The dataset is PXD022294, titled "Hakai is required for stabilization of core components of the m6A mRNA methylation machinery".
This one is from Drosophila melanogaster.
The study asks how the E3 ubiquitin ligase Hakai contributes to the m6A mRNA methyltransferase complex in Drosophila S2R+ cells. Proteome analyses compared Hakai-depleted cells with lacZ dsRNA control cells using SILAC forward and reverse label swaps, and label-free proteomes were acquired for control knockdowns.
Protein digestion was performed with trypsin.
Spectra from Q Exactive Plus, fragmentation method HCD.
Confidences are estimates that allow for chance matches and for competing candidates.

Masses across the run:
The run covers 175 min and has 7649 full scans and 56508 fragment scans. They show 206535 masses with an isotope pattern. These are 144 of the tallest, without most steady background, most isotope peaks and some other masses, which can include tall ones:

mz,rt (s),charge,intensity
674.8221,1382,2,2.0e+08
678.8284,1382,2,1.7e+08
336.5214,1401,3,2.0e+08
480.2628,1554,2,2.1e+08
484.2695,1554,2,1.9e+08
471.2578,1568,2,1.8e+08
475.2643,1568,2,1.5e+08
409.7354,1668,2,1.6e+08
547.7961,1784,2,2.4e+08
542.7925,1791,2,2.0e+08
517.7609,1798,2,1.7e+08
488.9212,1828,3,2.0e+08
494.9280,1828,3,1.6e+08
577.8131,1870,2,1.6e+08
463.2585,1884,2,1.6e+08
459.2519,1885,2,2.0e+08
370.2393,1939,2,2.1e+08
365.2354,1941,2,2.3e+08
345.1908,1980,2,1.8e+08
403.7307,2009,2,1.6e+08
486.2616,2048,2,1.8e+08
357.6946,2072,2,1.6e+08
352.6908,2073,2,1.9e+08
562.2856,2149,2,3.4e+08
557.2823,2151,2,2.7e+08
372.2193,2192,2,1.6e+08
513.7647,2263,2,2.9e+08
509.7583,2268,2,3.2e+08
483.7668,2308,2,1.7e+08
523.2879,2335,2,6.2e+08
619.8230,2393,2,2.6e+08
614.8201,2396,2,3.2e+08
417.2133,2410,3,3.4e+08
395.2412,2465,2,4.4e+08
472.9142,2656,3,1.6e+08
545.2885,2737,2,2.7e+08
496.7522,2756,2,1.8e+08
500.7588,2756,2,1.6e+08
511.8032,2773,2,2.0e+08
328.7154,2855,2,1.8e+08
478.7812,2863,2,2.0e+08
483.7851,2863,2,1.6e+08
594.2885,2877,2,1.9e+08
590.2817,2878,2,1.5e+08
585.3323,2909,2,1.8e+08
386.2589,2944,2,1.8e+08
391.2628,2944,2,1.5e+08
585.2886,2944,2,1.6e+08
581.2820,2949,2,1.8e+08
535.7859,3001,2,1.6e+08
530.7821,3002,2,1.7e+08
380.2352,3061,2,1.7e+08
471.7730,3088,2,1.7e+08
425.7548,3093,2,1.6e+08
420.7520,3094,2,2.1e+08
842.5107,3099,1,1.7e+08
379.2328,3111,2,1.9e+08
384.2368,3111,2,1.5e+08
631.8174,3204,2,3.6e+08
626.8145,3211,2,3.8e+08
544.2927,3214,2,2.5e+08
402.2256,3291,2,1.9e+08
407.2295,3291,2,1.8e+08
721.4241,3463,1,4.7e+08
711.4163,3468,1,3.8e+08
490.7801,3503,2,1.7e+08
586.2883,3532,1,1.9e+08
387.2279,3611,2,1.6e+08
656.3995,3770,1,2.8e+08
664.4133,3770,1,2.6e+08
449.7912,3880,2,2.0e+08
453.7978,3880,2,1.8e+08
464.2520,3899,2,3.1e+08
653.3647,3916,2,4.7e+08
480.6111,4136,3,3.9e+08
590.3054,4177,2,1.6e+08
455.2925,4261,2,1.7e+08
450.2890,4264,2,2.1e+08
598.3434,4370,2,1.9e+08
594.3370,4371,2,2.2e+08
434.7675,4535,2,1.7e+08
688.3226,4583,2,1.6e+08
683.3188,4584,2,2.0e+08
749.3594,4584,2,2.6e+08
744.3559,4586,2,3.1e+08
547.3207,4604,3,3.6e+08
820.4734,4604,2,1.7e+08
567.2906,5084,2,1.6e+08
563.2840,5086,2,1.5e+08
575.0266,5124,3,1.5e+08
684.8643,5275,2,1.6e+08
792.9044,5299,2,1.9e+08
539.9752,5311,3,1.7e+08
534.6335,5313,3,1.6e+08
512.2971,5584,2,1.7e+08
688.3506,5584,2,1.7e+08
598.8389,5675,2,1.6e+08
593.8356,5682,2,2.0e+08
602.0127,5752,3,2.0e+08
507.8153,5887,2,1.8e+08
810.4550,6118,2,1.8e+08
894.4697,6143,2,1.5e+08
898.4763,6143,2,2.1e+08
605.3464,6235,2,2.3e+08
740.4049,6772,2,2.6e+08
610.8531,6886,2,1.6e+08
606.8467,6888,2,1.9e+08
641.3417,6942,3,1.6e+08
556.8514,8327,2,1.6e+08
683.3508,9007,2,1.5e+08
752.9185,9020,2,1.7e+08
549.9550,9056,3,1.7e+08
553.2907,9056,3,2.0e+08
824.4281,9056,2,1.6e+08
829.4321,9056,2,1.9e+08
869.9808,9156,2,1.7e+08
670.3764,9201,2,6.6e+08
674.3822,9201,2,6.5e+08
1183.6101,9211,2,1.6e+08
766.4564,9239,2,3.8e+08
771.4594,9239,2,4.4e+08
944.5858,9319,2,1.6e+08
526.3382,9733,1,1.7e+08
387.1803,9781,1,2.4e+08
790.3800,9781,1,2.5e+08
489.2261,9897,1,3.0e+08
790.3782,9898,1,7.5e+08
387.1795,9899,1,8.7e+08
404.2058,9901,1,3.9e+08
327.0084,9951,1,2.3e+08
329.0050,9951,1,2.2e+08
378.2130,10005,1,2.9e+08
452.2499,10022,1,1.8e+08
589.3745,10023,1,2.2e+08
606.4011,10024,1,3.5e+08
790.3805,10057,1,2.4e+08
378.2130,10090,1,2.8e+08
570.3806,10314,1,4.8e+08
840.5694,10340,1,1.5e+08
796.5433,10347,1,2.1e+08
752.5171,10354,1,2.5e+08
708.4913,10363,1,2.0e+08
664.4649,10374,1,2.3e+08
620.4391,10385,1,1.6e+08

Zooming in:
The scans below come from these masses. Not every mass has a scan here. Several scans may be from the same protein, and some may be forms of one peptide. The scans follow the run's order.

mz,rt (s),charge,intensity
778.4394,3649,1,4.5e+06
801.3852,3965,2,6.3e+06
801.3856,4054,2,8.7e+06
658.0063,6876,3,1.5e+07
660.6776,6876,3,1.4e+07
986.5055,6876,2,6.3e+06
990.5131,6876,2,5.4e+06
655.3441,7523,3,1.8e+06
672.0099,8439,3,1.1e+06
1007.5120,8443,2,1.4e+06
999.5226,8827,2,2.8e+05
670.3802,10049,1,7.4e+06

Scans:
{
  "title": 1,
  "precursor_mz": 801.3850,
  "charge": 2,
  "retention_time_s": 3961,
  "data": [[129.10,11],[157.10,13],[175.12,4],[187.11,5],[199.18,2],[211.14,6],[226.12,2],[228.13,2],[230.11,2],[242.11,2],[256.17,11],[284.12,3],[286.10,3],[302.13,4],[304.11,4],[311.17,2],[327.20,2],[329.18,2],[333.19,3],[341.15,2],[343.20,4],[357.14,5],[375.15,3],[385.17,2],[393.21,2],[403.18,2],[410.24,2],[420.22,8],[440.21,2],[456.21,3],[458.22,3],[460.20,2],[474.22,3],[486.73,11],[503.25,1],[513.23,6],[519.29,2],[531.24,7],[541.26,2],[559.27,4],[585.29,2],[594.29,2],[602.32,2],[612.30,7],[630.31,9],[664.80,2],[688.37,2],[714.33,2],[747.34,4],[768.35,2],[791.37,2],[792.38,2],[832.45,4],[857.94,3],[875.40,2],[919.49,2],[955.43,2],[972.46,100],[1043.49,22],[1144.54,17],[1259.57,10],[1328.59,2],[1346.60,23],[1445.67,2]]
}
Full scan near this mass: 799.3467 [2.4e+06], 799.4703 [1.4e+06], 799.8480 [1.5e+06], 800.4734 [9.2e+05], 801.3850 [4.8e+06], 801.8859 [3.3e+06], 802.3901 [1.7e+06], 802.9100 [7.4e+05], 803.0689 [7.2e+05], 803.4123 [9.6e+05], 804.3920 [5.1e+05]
Explained peaks:
175.12: y1
333.19: y3
420.22: y4
519.29: y5
747.34: y6
875.40: y7
972.46: y8
486.73: y8++
1043.49: y9
1144.54: y10
1259.57: y11
1346.60: y12
1445.67: y13
157.10: b2
256.17: b3
343.20: b4
458.22: b5
559.27: b6
630.31: b7
955.43: y8-NH3
1328.59: y12-H2O
664.80: y12-H2O++
714.33: y13-H2O++
440.21: b5-H2O
541.26: b6-H2O
612.30: b7-H2O
129.10: a2
602.32: a7
792.38: precursor-H2O++
187.11: int VS
226.12: int PQ
284.12: int VSD-H2O
286.10: int SDT-H2O
302.13: int VSD
304.11: int SDT
375.15: int SDTA
385.17: int DTAP
403.18: int VSDT
Interpretation: GVVSDTAPQC[+125.0477]VSSAR (99%)
Protein: 2-hydroxyacyl-CoA lyase (Hacl, Q7K3B7)

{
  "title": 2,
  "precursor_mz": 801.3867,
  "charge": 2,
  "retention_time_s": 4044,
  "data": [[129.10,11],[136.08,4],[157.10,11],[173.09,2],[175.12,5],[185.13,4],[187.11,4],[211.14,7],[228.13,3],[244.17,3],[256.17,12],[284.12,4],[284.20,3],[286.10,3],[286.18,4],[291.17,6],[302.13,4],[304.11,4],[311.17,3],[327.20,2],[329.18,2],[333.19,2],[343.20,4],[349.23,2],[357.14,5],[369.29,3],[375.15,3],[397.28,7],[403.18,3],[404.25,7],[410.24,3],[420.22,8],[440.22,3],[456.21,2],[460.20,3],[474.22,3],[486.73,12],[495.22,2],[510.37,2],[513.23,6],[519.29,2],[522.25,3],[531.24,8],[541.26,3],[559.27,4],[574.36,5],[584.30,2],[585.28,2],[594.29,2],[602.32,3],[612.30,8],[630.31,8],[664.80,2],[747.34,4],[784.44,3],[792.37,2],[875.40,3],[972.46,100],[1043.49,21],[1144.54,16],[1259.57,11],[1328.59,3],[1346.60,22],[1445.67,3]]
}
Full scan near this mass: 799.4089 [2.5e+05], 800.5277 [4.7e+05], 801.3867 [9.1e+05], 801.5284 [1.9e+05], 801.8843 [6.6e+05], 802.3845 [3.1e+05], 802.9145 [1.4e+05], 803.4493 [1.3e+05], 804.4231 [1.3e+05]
The same precursor as scan 1. Recurring here: that scan's y7, y8, y8++, y9, y10, y11, y12 and y13.
Explained peaks:
175.12: y1
333.19: y3
420.22: y4
519.29: y5
747.34: y6
875.40: y7
972.46: y8
486.73: y8++
1043.49: y9
522.25: y9++
1144.54: y10
1259.57: y11
1346.60: y12
1445.67: y13
157.10: b2
256.17: b3
343.20: b4
559.27: b6
630.31: b7
1328.59: y12-H2O
664.80: y12-H2O++
440.22: b5-H2O
541.26: b6-H2O
612.30: b7-H2O
129.10: a2
602.32: a7
792.37: precursor-H2O++
173.09: int TA
187.11: int VS
284.12: int VSD-H2O
286.10: int SDT-H2O
286.18: int VVS
302.13: int VSD
304.11: int SDT
375.15: int SDTA
403.18: int VSDT
Interpretation: GVVSDTAPQC[+125.0477]VSSAR (99%)
Protein: 2-hydroxyacyl-CoA lyase (Hacl, Q7K3B7)

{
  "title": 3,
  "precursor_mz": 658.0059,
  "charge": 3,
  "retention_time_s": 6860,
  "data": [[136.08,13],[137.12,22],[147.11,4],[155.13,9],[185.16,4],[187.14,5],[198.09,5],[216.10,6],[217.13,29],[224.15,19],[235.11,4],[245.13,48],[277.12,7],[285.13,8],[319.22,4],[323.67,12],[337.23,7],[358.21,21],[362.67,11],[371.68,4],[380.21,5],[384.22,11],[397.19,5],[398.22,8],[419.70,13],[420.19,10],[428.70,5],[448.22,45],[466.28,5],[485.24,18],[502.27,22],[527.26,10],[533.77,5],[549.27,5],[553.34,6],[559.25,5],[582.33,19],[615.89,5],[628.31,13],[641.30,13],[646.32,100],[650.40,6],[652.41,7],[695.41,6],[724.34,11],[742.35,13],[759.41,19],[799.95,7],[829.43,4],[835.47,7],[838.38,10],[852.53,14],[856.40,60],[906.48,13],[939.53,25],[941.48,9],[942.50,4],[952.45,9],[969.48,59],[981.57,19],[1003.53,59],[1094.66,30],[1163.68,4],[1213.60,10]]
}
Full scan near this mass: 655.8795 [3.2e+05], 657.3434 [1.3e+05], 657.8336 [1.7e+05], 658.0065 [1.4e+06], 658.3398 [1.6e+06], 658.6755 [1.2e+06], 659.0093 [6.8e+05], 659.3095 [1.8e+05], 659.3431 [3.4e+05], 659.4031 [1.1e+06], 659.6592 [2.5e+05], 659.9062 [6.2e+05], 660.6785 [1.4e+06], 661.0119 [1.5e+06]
Explained peaks:
147.11: y1
448.22: y4
549.27: y5
646.32: y6
323.67: y6++
759.41: y7
380.21: y7++
906.48: y8
1003.53: y9
502.27: y9++
285.13: b2
398.22: b3
527.26: b4
641.30: b5
742.35: b6
371.68: b6++
856.40: b7
428.70: b7++
969.48: b8
485.24: b8++
533.77: b9++
1213.60: b10
384.22: y4-CH4SO
582.33: y6-CH4SO
628.31: y6-H2O
695.41: y7-CH4SO
939.53: y9-CH4SO
724.34: b6-H2O
362.67: b6-H2O++
838.38: b7-H2O
419.70: b7-H2O++
420.19: b7-NH3++
952.45: b8-NH3
198.09: int NT-H2O
216.10: int NT
217.13: int PF-CO
245.13: int PF
358.21: int LPF
Interpretation: HFIENTNLPFLPTPM[+15.9949]GK (99%)
Protein: 2-hydroxyacyl-CoA lyase (Hacl, Q7K3B7)

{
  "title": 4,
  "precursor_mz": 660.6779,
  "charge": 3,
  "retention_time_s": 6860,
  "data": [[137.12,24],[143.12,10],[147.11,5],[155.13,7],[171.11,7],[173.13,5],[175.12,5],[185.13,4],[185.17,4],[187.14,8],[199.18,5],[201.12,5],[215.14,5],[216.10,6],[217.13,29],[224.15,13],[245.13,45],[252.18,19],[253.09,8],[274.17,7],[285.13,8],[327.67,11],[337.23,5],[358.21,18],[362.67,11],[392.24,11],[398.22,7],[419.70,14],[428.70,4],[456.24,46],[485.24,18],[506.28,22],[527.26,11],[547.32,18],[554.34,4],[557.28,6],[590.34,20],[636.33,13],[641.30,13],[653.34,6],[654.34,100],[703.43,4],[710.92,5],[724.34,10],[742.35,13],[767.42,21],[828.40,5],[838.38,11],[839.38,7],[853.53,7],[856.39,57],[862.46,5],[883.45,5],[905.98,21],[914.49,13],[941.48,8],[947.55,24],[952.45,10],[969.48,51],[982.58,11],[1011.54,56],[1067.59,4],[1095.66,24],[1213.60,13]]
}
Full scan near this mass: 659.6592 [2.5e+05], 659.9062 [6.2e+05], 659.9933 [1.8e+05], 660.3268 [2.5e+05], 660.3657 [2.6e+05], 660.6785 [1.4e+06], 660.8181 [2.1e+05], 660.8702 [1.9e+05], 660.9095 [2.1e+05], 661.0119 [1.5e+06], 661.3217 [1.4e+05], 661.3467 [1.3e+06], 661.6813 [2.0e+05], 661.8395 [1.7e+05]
Compared with scan 3, this peptide measures about 8.02 Da heavier. The peaks in common include that scan's b4, b5, b6, b7, b7++, b8, b8++ and b10. Moved by the same mass, divided by the ion's charge: scan 3's y1 to 155.13, y4 to 456.24, y5 to 557.28, y6 to 654.34, y6++ to 327.67.
Explained peaks:
155.13: y1
456.24: y4
557.28: y5
654.34: y6
327.67: y6++
767.42: y7
914.49: y8
1011.54: y9
506.28: y9++
285.13: b2
398.22: b3
527.26: b4
641.30: b5
742.35: b6
856.39: b7
428.70: b7++
969.48: b8
485.24: b8++
1213.60: b10
137.12: y1-H2O
392.24: y4-CH4SO
590.34: y6-CH4SO
636.33: y6-H2O
703.43: y7-CH4SO
947.55: y9-CH4SO
724.34: b6-H2O
362.67: b6-H2O++
838.38: b7-H2O
419.70: b7-H2O++
952.45: b8-NH3
828.40: a7
941.48: a8
216.10: int NT
217.13: int PF-CO
245.13: int PF
358.21: int LPF
Interpretation: HFIENTNLPFLPTPM[+15.9949]GK[+8.0142] (99%)
Protein: 2-hydroxyacyl-CoA lyase (Hacl, Q7K3B7)

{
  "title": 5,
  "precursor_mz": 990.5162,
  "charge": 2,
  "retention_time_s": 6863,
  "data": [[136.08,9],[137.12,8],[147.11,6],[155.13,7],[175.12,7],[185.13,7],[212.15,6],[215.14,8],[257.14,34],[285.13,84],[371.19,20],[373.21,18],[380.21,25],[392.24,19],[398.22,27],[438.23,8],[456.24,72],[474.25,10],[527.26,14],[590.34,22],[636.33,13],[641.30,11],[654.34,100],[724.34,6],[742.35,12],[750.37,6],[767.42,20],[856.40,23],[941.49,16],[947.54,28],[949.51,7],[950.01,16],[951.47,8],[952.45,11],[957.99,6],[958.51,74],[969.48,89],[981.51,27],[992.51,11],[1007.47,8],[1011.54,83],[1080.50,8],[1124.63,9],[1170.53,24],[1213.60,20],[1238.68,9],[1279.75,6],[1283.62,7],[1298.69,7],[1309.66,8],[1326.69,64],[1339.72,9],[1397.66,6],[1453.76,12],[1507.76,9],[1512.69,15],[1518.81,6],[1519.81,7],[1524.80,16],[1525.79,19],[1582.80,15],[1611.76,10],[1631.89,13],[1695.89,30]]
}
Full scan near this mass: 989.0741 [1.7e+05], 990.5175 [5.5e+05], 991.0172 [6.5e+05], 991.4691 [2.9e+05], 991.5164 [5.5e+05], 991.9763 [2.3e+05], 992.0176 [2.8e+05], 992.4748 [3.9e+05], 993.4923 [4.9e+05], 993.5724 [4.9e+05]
The same neutral mass as scan 4, at another charge and at about the same time. Shared peaks include that scan's b7, b8, b10, y1, y4, y6, y7 and y9.
Explained peaks:
155.13: y1
212.15: y2
456.24: y4
654.34: y6
767.42: y7
1011.54: y9
1124.63: y10
1339.72: y12
1453.76: y13
1582.80: y14
1695.89: y15
285.13: b2
398.22: b3
527.26: b4
641.30: b5
742.35: b6
856.40: b7
969.48: b8
1213.60: b10
1326.69: b11
1524.80: b13
137.12: y1-H2O
392.24: y4-CH4SO
438.23: y4-H2O
590.34: y6-CH4SO
636.33: y6-H2O
947.54: y9-CH4SO
1518.81: y14-CH4SO
1631.89: y15-CH4SO
380.21: b3-H2O
724.34: b6-H2O
951.47: b8-H2O
952.45: b8-NH3
1309.66: b11-NH3
1507.76: b13-NH3
257.14: a2
941.49: a8
1298.69: a11
958.51: precursor-CH4SO++
981.51: precursor-H2O++
1519.81: y14-CH4SO M+1
1525.79: b13 M+1
Interpretation: HFIENTNLPFLPTPM[+15.9949]GK[+8.0142] (99%)
Protein: 2-hydroxyacyl-CoA lyase (Hacl, Q7K3B7)

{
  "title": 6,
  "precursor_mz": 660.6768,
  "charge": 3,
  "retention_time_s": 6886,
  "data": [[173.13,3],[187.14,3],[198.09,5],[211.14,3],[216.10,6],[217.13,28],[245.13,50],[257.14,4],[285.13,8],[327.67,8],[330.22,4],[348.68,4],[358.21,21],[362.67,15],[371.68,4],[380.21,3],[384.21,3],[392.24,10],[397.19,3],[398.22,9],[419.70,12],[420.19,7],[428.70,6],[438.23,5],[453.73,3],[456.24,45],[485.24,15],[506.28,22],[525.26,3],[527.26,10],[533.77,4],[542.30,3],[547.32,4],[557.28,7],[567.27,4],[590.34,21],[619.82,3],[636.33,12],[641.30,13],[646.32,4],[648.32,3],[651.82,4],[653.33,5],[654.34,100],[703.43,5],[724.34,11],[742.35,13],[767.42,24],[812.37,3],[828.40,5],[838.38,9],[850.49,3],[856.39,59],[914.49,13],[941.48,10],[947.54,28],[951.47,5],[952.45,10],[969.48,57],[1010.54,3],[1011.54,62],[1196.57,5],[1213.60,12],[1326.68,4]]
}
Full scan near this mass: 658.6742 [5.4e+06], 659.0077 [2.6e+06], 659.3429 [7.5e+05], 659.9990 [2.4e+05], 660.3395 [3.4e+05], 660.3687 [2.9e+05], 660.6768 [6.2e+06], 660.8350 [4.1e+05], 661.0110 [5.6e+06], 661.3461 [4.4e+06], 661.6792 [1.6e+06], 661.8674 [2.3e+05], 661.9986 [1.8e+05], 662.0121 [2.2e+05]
The same precursor as scan 4 and at about the same time. Shared peaks include that scan's y4, y5, y6, y6++, y7, y8, y9 and y9++.
Explained peaks:
456.24: y4
557.28: y5
654.34: y6
327.67: y6++
767.42: y7
384.21: y7++
914.49: y8
1011.54: y9
506.28: y9++
285.13: b2
398.22: b3
527.26: b4
641.30: b5
742.35: b6
371.68: b6++
856.39: b7
428.70: b7++
969.48: b8
485.24: b8++
533.77: b9++
1213.60: b10
1326.68: b11
392.24: y4-CH4SO
438.23: y4-H2O
590.34: y6-CH4SO
636.33: y6-H2O
703.43: y7-CH4SO
850.49: y8-CH4SO
947.54: y9-CH4SO
380.21: b3-H2O
724.34: b6-H2O
362.67: b6-H2O++
838.38: b7-H2O
419.70: b7-H2O++
420.19: b7-NH3++
951.47: b8-H2O
952.45: b8-NH3
525.26: b9-NH3++
1196.57: b10-NH3
257.14: a2
828.40: a7
941.48: a8
198.09: int NT-H2O
211.14: int LP
216.10: int NT
217.13: int PF-CO
245.13: int PF
358.21: int LPF
Interpretation: HFIENTNLPFLPTPM[+15.9949]GK[+8.0142] (99%)
Protein: 2-hydroxyacyl-CoA lyase (Hacl, Q7K3B7)

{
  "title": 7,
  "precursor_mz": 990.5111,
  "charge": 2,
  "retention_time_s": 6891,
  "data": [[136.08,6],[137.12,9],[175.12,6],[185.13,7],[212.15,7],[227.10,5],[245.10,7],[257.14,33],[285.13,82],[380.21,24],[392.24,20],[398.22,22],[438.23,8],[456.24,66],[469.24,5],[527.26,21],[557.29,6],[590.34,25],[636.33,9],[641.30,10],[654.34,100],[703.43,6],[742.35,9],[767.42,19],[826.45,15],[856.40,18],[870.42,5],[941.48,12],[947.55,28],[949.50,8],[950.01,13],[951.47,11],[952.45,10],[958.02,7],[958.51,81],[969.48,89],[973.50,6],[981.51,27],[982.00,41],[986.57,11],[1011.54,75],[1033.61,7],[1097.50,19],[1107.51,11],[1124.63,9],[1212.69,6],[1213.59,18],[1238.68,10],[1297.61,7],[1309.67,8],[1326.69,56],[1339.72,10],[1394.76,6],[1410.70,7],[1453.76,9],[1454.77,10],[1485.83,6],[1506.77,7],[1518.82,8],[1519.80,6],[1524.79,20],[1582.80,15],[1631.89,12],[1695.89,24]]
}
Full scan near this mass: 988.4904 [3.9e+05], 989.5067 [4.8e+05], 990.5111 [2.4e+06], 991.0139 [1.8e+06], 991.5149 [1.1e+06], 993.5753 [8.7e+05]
Same neutral mass as scan 6, in a different charge state and at about the same time. Shared peaks include that scan's b7, b8, b11, y4, y5, y6, y7 and y9.
Explained peaks:
212.15: y2
456.24: y4
557.29: y5
654.34: y6
767.42: y7
1011.54: y9
1124.63: y10
1238.68: y11
1339.72: y12
1453.76: y13
1582.80: y14
1695.89: y15
285.13: b2
398.22: b3
527.26: b4
641.30: b5
742.35: b6
856.40: b7
969.48: b8
1326.69: b11
1524.79: b13
137.12: y1-H2O
392.24: y4-CH4SO
438.23: y4-H2O
590.34: y6-CH4SO
636.33: y6-H2O
703.43: y7-CH4SO
947.55: y9-CH4SO
1631.89: y15-CH4SO
380.21: b3-H2O
951.47: b8-H2O
952.45: b8-NH3
1506.77: b13-H2O
257.14: a2
941.48: a8
958.51: precursor-CH4SO++
981.51: precursor-H2O++
982.00: precursor-NH3++
245.10: int PM[+15.9949]
1454.77: y13 M+1
Interpretation: HFIENTNLPFLPTPM[+15.9949]GK[+8.0142] (99%)
Protein: 2-hydroxyacyl-CoA lyase (Hacl, Q7K3B7)

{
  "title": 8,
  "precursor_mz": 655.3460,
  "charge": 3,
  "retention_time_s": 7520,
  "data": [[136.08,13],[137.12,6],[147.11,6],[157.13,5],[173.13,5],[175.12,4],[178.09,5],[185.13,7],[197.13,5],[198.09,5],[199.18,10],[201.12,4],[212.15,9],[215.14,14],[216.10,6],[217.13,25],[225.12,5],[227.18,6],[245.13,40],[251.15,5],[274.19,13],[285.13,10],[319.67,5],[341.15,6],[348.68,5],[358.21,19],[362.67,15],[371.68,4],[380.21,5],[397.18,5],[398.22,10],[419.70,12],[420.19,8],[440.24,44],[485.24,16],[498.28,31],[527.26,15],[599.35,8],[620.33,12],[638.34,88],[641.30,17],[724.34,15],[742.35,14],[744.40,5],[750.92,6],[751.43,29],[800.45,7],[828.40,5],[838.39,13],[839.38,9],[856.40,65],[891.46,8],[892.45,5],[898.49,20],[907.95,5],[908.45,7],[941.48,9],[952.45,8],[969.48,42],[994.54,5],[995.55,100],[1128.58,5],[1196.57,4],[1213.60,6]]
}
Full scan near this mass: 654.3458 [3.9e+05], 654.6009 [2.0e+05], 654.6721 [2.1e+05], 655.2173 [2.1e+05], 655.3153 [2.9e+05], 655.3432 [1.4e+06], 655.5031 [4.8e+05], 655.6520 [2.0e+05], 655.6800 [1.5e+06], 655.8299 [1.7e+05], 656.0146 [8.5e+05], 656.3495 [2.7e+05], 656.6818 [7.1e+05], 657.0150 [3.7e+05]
Relative to scan 7, the neutral mass is about 15.99 Da lighter. Shared peaks include scan 7's b2, b3, b4, b5, b6, b7, b8 and y2. Moved by the same mass: that scan's y4 to 440.24, y6 to 638.34, y7 to 751.43, y9 to 995.55.
Explained peaks:
212.15: y2
440.24: y4
638.34: y6
319.67: y6++
751.43: y7
898.49: y8
995.55: y9
498.28: y9++
285.13: b2
398.22: b3
527.26: b4
641.30: b5
742.35: b6
371.68: b6++
856.40: b7
969.48: b8
485.24: b8++
1213.60: b10
137.12: y1-H2O
620.33: y6-H2O
380.21: b3-H2O
724.34: b6-H2O
362.67: b6-H2O++
838.39: b7-H2O
839.38: b7-NH3
419.70: b7-H2O++
420.19: b7-NH3++
952.45: b8-NH3
1196.57: b10-NH3
828.40: a7
941.48: a8
198.09: int NT-H2O
216.10: int NT
217.13: int PF-CO
245.13: int PF
358.21: int LPF
Interpretation: HFIENTNLPFLPTPMGK[+8.0142] (99%)
Protein: 2-hydroxyacyl-CoA lyase (Hacl, Q7K3B7)

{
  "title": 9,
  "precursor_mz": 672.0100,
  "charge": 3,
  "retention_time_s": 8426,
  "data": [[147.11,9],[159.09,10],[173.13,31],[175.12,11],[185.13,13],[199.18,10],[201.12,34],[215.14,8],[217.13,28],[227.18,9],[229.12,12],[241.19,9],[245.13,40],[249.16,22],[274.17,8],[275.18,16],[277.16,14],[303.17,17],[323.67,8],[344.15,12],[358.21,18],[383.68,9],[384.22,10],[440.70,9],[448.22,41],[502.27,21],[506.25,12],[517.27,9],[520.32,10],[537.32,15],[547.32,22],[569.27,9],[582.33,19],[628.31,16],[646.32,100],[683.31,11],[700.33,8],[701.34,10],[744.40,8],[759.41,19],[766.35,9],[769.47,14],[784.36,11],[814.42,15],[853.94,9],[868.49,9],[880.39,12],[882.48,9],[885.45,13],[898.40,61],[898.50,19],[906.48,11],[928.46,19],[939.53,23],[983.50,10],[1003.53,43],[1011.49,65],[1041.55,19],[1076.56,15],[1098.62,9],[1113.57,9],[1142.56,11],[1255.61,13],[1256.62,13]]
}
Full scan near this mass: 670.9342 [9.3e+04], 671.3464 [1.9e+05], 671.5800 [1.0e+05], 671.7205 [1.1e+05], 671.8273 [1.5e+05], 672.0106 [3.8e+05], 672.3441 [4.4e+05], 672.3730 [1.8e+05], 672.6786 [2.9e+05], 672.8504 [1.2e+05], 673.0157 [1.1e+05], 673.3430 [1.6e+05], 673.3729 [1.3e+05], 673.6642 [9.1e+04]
Relative to scan 3, this peptide measures about 42.01 Da heavier. The peaks in common include that scan's y1, y4, y6, y6++, y7, y8, y9 and y9++. Shifted by that mass: scan 3's b4 to 569.27, b5 to 683.31, b6 to 784.36, b7 to 898.40, b8 to 1011.49.
Explained peaks:
147.11: y1
448.22: y4
646.32: y6
323.67: y6++
759.41: y7
906.48: y8
1003.53: y9
502.27: y9++
569.27: b4
683.31: b5
784.36: b6
898.40: b7
1011.49: b8
506.25: b8++
1255.61: b10
628.31: b10++
384.22: y4-CH4SO
582.33: y6-CH4SO
939.53: y9-CH4SO
766.35: b6-H2O
383.68: b6-H2O++
880.39: b7-H2O
440.70: b7-H2O++
983.50: a8
217.13: int PF-CO
245.13: int PF
358.21: int LPF
1256.62: b10 M+1
Interpretation: [+42.0106]-HFIENTNLPFLPTPM[+15.9949]GK (55%)
Protein: 2-hydroxyacyl-CoA lyase (Hacl, Q7K3B7), if the peptide is right

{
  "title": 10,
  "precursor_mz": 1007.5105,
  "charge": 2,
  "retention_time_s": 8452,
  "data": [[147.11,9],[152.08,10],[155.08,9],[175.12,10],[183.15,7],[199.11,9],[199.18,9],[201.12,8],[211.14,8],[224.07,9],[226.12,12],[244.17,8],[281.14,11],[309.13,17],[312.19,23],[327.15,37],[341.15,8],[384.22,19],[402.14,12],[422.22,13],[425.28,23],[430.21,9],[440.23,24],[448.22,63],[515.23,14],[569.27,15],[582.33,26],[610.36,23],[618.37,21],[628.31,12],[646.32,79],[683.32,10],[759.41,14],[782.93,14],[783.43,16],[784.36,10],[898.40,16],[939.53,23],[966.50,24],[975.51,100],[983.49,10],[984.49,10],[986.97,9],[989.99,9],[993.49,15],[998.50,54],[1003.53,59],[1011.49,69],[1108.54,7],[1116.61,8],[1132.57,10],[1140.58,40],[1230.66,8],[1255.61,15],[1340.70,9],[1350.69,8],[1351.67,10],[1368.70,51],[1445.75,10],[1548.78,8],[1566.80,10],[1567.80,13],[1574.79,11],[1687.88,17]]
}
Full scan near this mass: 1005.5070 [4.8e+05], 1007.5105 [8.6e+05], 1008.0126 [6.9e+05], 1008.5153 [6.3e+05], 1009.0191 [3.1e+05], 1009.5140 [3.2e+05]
Explained peaks:
147.11: y1
448.22: y4
646.32: y6
759.41: y7
1003.53: y9
1116.61: y10
1230.66: y11
1445.75: y13
1574.79: y14
1687.88: y15
327.15: b2
440.23: b3
569.27: b4
683.32: b5
784.36: b6
898.40: b7
1011.49: b8
1108.54: b9
1255.61: b10
628.31: b10++
1368.70: b11
1566.80: b13
384.22: y4-CH4SO
430.21: y4-H2O
582.33: y6-CH4SO
939.53: y9-CH4SO
309.13: b2-H2O
422.22: b3-H2O
993.49: b8-H2O
1350.69: b11-H2O
1351.67: b11-NH3
1548.78: b13-H2O
152.08: a1
983.49: a8
1340.70: a11
975.51: precursor-CH4SO++
998.50: precursor-H2O++
183.15: int LP-CO
199.11: int PT
211.14: int LP
312.19: int LPT
984.49: a8 M+1
1567.80: b13 M+1
Interpretation: [+42.0106]-HFIENTNLPFLPTPM[+15.9949]GK (35%)
Protein: 2-hydroxyacyl-CoA lyase (Hacl, Q7K3B7), if the peptide is right

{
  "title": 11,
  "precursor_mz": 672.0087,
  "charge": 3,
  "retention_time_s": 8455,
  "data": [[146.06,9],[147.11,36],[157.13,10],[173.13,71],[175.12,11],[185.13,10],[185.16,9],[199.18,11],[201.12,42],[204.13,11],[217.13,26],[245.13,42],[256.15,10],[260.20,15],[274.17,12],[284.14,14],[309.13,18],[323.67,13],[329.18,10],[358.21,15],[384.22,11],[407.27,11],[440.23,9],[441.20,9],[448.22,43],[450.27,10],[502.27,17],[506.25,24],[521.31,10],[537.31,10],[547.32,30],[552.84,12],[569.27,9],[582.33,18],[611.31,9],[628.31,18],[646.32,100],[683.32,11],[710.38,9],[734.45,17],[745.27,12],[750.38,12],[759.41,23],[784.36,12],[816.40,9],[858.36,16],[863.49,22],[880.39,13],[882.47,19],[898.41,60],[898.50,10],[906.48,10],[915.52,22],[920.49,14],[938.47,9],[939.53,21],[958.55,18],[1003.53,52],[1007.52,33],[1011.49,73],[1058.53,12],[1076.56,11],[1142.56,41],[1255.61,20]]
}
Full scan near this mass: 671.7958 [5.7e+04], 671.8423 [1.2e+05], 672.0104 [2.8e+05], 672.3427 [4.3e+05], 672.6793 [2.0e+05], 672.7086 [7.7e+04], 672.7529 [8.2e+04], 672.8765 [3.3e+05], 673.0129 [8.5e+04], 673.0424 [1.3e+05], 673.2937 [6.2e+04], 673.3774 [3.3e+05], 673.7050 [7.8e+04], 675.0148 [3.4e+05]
Compared with scan 3, this peptide measures about 42.01 Da heavier. The peaks in common include scan 3's y1, y4, y6, y6++, y7, y8, y9 and y9++. Moved by the same mass: that scan's b3 to 440.23, b4 to 569.27, b5 to 683.32, b6 to 784.36, b7 to 898.41.
Explained peaks:
147.11: y1
204.13: y2
448.22: y4
646.32: y6
323.67: y6++
759.41: y7
906.48: y8
1003.53: y9
502.27: y9++
440.23: b3
569.27: b4
683.32: b5
784.36: b6
898.41: b7
1011.49: b8
506.25: b8++
1255.61: b10
628.31: b10++
384.22: y4-CH4SO
582.33: y6-CH4SO
939.53: y9-CH4SO
880.39: b7-H2O
1007.52: precursor++
217.13: int PF-CO
245.13: int PF
329.18: int TNL
358.21: int LPF
Interpretation: [+42.0106]-HFIENTNLPFLPTPM[+15.9949]GK (60%)
Protein: 2-hydroxyacyl-CoA lyase (Hacl, Q7K3B7), if the peptide is right

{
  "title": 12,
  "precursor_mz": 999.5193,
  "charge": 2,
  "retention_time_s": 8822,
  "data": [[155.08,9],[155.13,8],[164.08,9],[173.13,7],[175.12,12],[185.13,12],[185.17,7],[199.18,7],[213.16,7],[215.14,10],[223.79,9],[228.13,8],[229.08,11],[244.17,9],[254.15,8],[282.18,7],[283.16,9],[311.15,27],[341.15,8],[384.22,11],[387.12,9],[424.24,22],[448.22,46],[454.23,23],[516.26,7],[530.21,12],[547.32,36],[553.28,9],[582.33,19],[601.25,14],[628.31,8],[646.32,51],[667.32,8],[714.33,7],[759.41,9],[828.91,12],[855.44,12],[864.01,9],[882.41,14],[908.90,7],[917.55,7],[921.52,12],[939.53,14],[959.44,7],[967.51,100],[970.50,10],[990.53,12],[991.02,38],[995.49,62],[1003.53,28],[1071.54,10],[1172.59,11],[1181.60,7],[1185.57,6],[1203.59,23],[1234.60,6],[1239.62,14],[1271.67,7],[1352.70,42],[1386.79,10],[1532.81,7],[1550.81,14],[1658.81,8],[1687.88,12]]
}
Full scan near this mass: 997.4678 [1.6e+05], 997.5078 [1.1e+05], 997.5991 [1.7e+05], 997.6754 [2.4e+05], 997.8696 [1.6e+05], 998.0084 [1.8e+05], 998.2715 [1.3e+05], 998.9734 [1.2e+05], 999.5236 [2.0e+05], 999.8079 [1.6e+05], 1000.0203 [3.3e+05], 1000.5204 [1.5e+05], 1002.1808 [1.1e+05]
Relative to scan 3, the neutral mass is about 26.03 Da heavier. Recurring here: scan 3's y4, y6, y7 and y9. Moved by the same mass: that scan's b4 to 553.28, b5 to 667.32, b7 to 882.41, b8 to 995.49, b10 to 1239.62.
Explained peaks:
448.22: y4
646.32: y6
759.41: y7
1003.53: y9
1687.88: y15
164.08: b1
311.15: b2
424.24: b3
553.28: b4
667.32: b5
882.41: b7
995.49: b8
1239.62: b10
1352.70: b11
1550.81: b13
384.22: y4-CH4SO
582.33: y6-CH4SO
628.31: y6-H2O
939.53: y9-CH4SO
1532.81: b13-H2O
283.16: a2
967.51: precursor-CH4SO++
Interpretation: [+26.0157]-HFIENTNLPFLPTPM[+15.9949]GK (75%)
Protein: 2-hydroxyacyl-CoA lyase (Hacl, Q7K3B7), if the peptide is right

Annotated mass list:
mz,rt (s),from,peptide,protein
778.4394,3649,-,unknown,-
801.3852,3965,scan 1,GVVSDTAPQC[+125.0477]VSSAR,Hacl
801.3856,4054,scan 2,GVVSDTAPQC[+125.0477]VSSAR,Hacl
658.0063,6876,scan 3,HFIENTNLPFLPTPM[+15.9949]GK,Hacl
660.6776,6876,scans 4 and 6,HFIENTNLPFLPTPM[+15.9949]GK[+8.0142],Hacl
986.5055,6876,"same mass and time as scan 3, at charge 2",HFIENTNLPFLPTPM[+15.9949]GK,Hacl
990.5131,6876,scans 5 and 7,HFIENTNLPFLPTPM[+15.9949]GK[+8.0142],Hacl
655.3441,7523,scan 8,HFIENTNLPFLPTPMGK[+8.0142],Hacl
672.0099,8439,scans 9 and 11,[+42.0106]-HFIENTNLPFLPTPM[+15.9949]GK (uncertain),"Hacl, if the peptide is right"
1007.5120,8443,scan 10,[+42.0106]-HFIENTNLPFLPTPM[+15.9949]GK (only a guess),"Hacl, if the peptide is right"
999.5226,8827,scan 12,[+26.0157]-HFIENTNLPFLPTPM[+15.9949]GK (uncertain),"Hacl, if the peptide is right"
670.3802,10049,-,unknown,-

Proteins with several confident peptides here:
- Scans 1, 2, 3, 4, 5, 6, 7 and 8: 2 peptides of 2-hydroxyacyl-CoA lyase (Hacl, Q7K3B7). These scans cover residues 225-256 of its 568 residues. Scans 9, 10, 11 and 12 may belong here too.